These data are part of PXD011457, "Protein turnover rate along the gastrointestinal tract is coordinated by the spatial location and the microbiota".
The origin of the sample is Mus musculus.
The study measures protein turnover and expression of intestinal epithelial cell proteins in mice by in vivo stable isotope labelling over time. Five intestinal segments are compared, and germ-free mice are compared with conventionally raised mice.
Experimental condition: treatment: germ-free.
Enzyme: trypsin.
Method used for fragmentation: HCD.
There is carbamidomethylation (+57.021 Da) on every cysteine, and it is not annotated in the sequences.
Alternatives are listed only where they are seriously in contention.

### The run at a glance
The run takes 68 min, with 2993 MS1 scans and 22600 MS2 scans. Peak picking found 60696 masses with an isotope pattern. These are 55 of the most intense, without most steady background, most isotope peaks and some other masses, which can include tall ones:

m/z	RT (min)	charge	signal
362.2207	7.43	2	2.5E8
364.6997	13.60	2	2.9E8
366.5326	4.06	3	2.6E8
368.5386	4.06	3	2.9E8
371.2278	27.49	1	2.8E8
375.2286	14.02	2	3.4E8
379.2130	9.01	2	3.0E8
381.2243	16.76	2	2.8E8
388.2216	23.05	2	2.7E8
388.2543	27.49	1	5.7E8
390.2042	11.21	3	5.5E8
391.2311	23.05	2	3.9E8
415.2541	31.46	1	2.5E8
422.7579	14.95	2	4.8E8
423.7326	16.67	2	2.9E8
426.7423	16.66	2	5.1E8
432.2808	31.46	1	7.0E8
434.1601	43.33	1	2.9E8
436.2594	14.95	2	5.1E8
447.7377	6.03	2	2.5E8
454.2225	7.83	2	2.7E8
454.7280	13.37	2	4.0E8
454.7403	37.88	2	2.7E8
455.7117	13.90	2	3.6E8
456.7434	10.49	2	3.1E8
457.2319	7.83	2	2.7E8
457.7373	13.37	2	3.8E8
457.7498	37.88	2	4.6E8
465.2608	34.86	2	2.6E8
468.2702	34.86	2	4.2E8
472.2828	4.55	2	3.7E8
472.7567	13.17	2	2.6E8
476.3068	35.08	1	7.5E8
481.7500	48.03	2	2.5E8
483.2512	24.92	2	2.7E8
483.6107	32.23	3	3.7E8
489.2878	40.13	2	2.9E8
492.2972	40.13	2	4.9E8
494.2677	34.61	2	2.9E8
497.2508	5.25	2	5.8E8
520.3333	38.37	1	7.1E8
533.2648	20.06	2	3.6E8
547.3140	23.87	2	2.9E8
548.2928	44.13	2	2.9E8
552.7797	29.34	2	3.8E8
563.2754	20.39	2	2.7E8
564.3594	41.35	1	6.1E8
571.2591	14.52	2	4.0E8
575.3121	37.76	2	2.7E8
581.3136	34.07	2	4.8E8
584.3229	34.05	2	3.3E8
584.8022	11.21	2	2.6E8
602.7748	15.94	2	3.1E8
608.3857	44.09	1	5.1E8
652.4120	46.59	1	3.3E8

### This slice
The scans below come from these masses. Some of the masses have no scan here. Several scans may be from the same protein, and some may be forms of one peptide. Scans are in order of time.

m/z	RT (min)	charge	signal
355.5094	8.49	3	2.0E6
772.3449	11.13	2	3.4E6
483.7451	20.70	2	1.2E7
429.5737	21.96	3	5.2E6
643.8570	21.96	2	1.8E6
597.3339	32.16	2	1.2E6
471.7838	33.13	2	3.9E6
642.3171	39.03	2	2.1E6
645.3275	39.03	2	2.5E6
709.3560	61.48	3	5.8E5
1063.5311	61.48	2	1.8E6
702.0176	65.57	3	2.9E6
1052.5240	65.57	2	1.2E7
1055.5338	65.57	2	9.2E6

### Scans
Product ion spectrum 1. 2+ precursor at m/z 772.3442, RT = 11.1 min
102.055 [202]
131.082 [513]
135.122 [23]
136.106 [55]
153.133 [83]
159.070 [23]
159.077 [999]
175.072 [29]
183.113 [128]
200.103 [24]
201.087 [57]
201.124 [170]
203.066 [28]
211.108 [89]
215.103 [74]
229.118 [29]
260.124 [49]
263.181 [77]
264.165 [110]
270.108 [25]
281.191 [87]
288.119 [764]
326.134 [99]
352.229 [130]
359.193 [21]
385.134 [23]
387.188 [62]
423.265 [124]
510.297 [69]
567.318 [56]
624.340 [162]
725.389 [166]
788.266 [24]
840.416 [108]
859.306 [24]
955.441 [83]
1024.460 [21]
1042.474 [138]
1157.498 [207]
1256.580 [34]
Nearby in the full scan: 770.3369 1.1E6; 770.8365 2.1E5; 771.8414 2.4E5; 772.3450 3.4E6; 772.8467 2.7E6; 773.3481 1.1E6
Leading candidate: SAEVDSDDTGGSAAQK[+6.0201] [99%]
Explained peaks: 102.055 is Imm-E, 131.082 is a2, 135.122 is y1-H2O, 136.106 is y1-NH3, 153.133 is y1, 159.077 is b2, 175.072 is int. DS-CO, 200.103 is int. AQ, 201.087 is int. AE, 201.124 is int. EV-CO, 203.066 is int. DS, 211.108 is int. EV-H2O, 215.103 is int. VD, 229.118 is int. EV, 260.124 is a3, 263.181 is y2-H2O, 264.165 is y2-NH3, 270.108 is b3-H2O, 281.191 is y2, 288.119 is b3, 352.229 is y3, 359.193 is a4, 387.188 is b4, 423.265 is y4, 510.297 is y5, 567.318 is y6, 624.340 is y7, 725.389 is y8, 840.416 is y9, 955.441 is y10, 1024.460 is y11-H2O, 1042.474 is y11, 1157.498 is y12, 1256.580 is y13

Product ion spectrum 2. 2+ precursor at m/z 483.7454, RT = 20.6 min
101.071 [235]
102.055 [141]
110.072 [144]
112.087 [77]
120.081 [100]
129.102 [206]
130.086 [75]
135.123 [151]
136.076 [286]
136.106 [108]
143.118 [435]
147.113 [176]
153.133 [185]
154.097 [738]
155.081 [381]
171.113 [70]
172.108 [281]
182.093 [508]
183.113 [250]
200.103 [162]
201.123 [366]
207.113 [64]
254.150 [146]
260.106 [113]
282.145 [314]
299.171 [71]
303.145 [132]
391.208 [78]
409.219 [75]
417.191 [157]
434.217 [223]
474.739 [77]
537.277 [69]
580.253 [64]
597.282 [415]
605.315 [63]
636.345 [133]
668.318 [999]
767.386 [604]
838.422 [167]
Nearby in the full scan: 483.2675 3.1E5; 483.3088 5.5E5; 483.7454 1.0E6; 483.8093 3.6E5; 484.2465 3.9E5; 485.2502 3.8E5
Leading candidate: QAVAYRQM [99%]
Explained peaks: 101.071 is a1, 112.087 is Imm-R-NH3, 136.076 is Imm-Y, 143.118 is int. AV-CO, 171.113 is int. AV, 172.108 is a2, 182.093 is b2-H2O, 200.103 is b2, 260.106 is y2-H2O, 282.145 is b3-NH3, 299.171 is b3, 391.208 is int. AYR, 409.219 is b7 2+, 417.191 is y3-NH3, 434.217 is y3, 474.739 is p-H2O 2+, 580.253 is y4-NH3, 597.282 is y4, 668.318 is y5, 767.386 is y6, 838.422 is y7

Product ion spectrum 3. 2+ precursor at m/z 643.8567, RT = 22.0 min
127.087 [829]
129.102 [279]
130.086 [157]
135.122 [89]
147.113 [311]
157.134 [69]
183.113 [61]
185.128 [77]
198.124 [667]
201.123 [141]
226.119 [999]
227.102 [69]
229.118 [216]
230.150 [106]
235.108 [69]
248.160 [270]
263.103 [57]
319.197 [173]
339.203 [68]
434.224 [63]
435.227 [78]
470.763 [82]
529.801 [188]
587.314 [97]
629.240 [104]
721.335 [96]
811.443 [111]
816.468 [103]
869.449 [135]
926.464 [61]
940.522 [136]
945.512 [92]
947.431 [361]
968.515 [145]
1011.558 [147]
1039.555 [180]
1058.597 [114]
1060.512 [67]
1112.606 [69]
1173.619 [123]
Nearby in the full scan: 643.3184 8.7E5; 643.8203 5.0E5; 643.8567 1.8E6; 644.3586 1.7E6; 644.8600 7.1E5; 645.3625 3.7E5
Leading candidate: IDLENRQVATK [99%]
Explained peaks: 129.102 is y1-H2O, 130.086 is y1-NH3, 147.113 is y1, 201.123 is a2, 229.118 is b2, 230.150 is y2-H2O, 248.160 is y2, 319.197 is y3, 435.227 is b7 2+, 529.801 is y9 2+, 587.314 is y10 2+, 816.468 is y7, 869.449 is b7, 940.522 is a8, 945.512 is y8, 968.515 is b8, 1011.558 is a9, 1039.555 is b9, 1058.597 is y9, 1173.619 is y10

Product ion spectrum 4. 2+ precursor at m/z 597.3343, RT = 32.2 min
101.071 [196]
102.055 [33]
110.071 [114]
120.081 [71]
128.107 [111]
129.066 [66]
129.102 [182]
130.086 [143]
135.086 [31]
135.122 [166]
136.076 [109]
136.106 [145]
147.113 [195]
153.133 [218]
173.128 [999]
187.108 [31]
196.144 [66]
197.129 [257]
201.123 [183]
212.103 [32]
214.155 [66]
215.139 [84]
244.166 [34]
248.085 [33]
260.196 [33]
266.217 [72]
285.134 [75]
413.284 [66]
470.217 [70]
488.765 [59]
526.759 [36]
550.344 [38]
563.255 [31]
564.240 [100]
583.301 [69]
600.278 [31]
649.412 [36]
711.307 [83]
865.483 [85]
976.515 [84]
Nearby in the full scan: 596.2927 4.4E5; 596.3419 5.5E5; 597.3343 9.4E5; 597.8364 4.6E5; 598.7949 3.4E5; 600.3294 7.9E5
Leading candidate: TVQTDVHFLK[+6.0201] [99%]
Explained peaks: 101.071 is Imm-Q, 110.071 is Imm-H, 120.081 is Imm-F, 135.122 is y1-H2O, 136.106 is y1-NH3, 153.133 is y1, 173.128 is a2, 201.123 is b2, 266.217 is y2, 285.134 is int. HF, 413.284 is y3, 488.765 is y8-NH3 2+, 550.344 is y4, 649.412 is y5, 865.483 is y7, 976.515 is y8-NH3

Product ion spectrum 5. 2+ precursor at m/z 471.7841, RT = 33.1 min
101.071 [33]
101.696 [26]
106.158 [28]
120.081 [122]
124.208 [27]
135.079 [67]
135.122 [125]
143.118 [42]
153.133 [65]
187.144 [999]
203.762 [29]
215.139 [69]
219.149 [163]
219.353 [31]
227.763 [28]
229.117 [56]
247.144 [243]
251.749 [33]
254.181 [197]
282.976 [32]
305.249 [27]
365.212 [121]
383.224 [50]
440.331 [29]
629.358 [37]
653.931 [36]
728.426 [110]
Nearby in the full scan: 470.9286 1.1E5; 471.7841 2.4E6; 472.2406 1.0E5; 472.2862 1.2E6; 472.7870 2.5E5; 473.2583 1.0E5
Leading candidate: TIVFVETK[+6.0201] [70%] or TLVFVETK[+6.0201] [30%]
Explained peaks (best match): 120.081 is Imm-F, 135.122 is y1-H2O, 153.133 is y1, 187.144 is a2, 215.139 is b2, 219.149 is int. VF-CO, 229.117 is int. VE, 247.144 is int. VF, 254.181 is y2, 365.212 is y3-H2O, 383.224 is y3, 629.358 is y5, 728.426 is y6

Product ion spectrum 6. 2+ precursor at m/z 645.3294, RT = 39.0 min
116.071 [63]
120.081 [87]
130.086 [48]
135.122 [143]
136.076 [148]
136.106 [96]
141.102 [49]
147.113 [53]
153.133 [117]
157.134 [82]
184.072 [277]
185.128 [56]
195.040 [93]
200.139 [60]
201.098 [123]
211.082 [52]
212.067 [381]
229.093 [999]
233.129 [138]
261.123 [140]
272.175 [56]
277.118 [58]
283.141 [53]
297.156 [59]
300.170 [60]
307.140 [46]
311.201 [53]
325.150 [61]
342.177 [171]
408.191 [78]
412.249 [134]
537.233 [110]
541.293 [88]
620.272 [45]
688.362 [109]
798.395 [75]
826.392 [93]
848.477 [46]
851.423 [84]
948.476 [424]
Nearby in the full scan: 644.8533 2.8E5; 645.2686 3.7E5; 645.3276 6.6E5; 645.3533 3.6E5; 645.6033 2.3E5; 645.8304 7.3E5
Leading candidate: NNIPYFETSAK[+6.0201] [99%]
Explained peaks: 120.081 is Imm-F, 135.122 is y1-H2O, 136.076 is Imm-Y, 136.106 is y1-NH3, 153.133 is y1, 201.098 is a2, 211.082 is b2-H2O, 212.067 is b2-NH3, 229.093 is b2, 233.129 is int. PY-CO, 261.123 is int. PY, 277.118 is int. FE, 311.201 is y3, 325.150 is b3-NH3, 342.177 is b3, 408.191 is int. PYF, 412.249 is y4, 537.233 is int. PYFE, 541.293 is y5, 688.362 is y6, 851.423 is y7, 948.476 is y8

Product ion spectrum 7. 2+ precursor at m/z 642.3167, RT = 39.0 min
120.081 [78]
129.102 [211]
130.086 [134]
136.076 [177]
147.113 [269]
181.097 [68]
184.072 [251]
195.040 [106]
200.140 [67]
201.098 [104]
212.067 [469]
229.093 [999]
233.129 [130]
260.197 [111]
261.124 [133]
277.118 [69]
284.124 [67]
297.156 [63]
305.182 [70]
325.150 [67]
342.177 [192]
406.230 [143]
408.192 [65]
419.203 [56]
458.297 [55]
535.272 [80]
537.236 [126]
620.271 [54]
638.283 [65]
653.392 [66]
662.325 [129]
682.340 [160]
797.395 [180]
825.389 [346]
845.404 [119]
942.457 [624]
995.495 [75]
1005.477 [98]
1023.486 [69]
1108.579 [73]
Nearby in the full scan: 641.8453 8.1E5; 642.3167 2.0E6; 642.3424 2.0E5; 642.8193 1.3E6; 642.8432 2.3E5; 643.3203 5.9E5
Relative to scan 6, the neutral mass is about 6.03 Da lighter. Shared peaks include that scan's b2 and b3. Moved by the same mass: scan 6's y1 to 147.113, y3 to 305.182, y4 to 406.230, y5 to 535.272, y6 to 682.340.
Leading candidate: NNIPYFETSAK [99%]
Explained peaks: 120.081 is Imm-F, 129.102 is y1-H2O, 130.086 is y1-NH3, 136.076 is Imm-Y, 147.113 is y1, 200.140 is y2-H2O, 201.098 is a2, 212.067 is b2-NH3, 229.093 is b2, 233.129 is int. PY-CO, 261.124 is int. PY, 277.118 is int. FE, 305.182 is y3, 325.150 is b3-NH3, 342.177 is b3, 406.230 is y4, 408.192 is int. PYF, 535.272 is y5, 537.236 is int. PYFE, 638.283 is int. PYFET, 682.340 is y6, 845.404 is y7, 942.457 is y8

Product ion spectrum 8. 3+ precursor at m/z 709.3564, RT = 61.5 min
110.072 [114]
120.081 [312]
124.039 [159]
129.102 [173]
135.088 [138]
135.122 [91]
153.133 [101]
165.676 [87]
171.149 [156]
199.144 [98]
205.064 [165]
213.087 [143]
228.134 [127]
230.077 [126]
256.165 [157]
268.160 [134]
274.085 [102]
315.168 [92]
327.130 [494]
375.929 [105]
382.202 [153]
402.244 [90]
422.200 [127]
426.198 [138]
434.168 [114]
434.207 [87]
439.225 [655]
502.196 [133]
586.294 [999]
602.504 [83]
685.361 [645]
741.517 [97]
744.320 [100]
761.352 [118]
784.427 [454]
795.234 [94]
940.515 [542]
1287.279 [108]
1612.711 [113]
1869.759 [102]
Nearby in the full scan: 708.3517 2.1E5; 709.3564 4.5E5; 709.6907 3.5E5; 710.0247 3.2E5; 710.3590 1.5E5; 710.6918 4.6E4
Leading candidate: GM[+15.9949]SLNLEPDNVGVVVFGNDK[+6.0201] [99%]
Explained peaks: 120.081 is Imm-F, 135.122 is y1-H2O, 153.133 is y1, 171.149 is int. VV-CO, 199.144 is int. VV, 205.064 is b2, 213.087 is int. PD, 228.134 is int. LN, 230.077 is int. DN, 256.165 is int. VGV, 268.160 is y2, 274.085 is b3-H2O, 315.168 is int. SLN, 327.130 is int. PDN, 382.202 is y3, 422.200 is y4-NH3, 426.198 is int. PDNV, 434.168 is int. FGND, 439.225 is y4, 502.196 is b5-NH3, 586.294 is y5, 685.361 is y6, 744.320 is b7-NH3, 761.352 is b7, 784.427 is y7, 940.515 is y9

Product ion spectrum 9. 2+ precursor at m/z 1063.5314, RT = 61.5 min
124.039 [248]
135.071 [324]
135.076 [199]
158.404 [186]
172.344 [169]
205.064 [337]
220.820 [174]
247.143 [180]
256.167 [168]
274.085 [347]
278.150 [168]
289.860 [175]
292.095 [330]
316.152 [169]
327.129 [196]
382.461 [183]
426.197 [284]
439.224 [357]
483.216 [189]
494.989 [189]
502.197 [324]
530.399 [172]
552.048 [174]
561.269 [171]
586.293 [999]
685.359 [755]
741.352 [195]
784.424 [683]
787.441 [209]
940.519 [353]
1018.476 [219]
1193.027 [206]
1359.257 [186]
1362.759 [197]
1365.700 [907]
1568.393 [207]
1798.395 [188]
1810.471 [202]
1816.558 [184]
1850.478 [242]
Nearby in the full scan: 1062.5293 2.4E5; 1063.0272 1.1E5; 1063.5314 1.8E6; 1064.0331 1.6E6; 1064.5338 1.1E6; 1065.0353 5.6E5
The same neutral mass as scan 8, at another charge and at about the same time. The peaks in common include that scan's b2, y4, y5, y6, y7 and y9.
Leading candidate: GM[+15.9949]SLNLEPDNVGVVVFGNDK[+6.0201] [90%]
Explained peaks: 205.064 is b2, 247.143 is int. VF, 256.167 is int. VGV, 274.085 is b3-H2O, 292.095 is b3, 327.129 is int. PDN, 426.197 is int. PDNV, 439.224 is y4, 483.216 is int. PDNVG, 502.197 is b5-NH3, 586.293 is y5, 685.359 is y6, 784.424 is y7, 940.519 is y9, 1365.700 is y13

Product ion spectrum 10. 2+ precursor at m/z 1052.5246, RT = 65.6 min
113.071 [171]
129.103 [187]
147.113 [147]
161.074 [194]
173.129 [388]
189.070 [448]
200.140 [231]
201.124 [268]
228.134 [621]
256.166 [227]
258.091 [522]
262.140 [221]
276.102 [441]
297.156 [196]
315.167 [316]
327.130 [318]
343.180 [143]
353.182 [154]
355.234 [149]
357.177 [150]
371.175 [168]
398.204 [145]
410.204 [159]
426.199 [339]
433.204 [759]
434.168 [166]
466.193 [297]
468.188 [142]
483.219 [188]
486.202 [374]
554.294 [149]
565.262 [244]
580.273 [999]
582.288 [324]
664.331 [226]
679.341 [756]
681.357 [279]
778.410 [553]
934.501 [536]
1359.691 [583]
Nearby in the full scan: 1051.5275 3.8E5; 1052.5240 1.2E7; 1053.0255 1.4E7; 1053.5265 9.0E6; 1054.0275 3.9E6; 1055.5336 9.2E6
Leading candidate: GMSLNLEPDNVGVVVFGNDK [99%]
Explained peaks: 129.103 is y1-H2O, 147.113 is y1, 161.074 is a2, 173.129 is int. SL-CO, 189.070 is b2, 200.140 is int. LN-CO, 201.124 is int. SL, 228.134 is int. LN, 256.166 is int. VGV, 258.091 is b3-H2O, 262.140 is y2, 276.102 is b3, 297.156 is int. SLN-H2O, 315.167 is int. SLN, 327.130 is int. PDN, 355.234 is int. VGVV, 357.177 is int. NLE, 371.175 is b4-H2O, 426.199 is int. PDNV, 433.204 is y4, 434.168 is int. FGND, 483.219 is int. PDNVG, 486.202 is b5-NH3, 580.273 is y5, 582.288 is int. PDNVGV, 679.341 is y6, 778.410 is y7, 934.501 is y9, 1359.691 is y13

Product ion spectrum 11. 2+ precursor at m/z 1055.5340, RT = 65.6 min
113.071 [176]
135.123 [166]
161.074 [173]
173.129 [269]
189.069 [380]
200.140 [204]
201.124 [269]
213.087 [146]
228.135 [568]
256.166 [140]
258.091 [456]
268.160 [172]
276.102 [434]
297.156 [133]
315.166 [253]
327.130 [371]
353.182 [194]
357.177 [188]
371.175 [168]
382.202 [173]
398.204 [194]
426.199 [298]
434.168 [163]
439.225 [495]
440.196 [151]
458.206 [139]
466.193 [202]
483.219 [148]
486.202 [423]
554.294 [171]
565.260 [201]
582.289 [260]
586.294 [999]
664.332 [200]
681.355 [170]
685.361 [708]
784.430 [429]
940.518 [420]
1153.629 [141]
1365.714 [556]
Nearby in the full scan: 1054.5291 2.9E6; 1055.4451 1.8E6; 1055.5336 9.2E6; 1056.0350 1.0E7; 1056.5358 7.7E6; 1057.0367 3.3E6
Compared with scan 10, the neutral mass is about 6.02 Da heavier. Shared peaks include that scan's b2 and b3. Moved by the same mass: scan 10's y2 to 268.160, y4 to 439.225, y5 to 586.294, y6 to 685.361, y7 to 784.430.
Leading candidate: GMSLNLEPDNVGVVVFGNDK[+6.0201] [99%]
Explained peaks: 135.123 is y1-H2O, 161.074 is a2, 173.129 is int. SL-CO, 189.069 is b2, 200.140 is int. LN-CO, 201.124 is int. SL, 213.087 is int. PD, 228.135 is int. LN, 256.166 is int. VGV, 258.091 is b3-H2O, 268.160 is y2, 276.102 is b3, 297.156 is int. SLN-H2O, 315.166 is int. SLN, 327.130 is int. PDN, 357.177 is int. NLE, 371.175 is b4-H2O, 382.202 is y3, 426.199 is int. PDNV, 434.168 is int. FGND, 439.225 is y4, 483.219 is int. PDNVG, 486.202 is b5-NH3, 582.289 is int. PDNVGV, 586.294 is y5, 685.361 is y6, 784.430 is y7, 940.518 is y9, 1153.629 is y11, 1365.714 is y13

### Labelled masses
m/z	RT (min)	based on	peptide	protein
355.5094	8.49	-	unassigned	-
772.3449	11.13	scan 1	SAEVDSDDTGGSAAQK[+6.0201]	Kif5b
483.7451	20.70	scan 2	QAVAYRQM	Atp5f1a
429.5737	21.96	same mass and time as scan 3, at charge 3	IDLENRQVATK	Rab7a
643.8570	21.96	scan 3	IDLENRQVATK	Rab7a
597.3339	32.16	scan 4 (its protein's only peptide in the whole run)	TVQTDVHFLK[+6.0201]	Itga6 (rests on one peptide)
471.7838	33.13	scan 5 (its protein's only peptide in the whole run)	TIVFVETK[+6.0201] (I or L uncertain)	Ddx5 (or a close relative) (rests on one peptide)
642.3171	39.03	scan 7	NNIPYFETSAK	Rab7a
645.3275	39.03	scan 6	NNIPYFETSAK[+6.0201]	Rab7a
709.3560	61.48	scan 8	GM[+15.9949]SLNLEPDNVGVVVFGNDK[+6.0201]	Atp5f1a
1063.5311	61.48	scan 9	GM[+15.9949]SLNLEPDNVGVVVFGNDK[+6.0201]	Atp5f1a
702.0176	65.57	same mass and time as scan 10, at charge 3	GMSLNLEPDNVGVVVFGNDK	Atp5f1a
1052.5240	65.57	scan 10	GMSLNLEPDNVGVVVFGNDK	Atp5f1a
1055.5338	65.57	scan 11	GMSLNLEPDNVGVVVFGNDK[+6.0201]	Atp5f1a

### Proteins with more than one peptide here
- Scans 2, 8, 9, 10 and 11: 2 peptides of ATP synthase F(1) complex subunit alpha, mitochondrial (Atp5f1a, Q03265). These scans cover residues 104-123 and 317-324 of its 553 residues.
- Scans 3, 6 and 7: 2 peptides of Ras-related protein Rab-7a (Rab7a, P51150). These scans cover residues 127-137 and 147-157 of its 207 residues.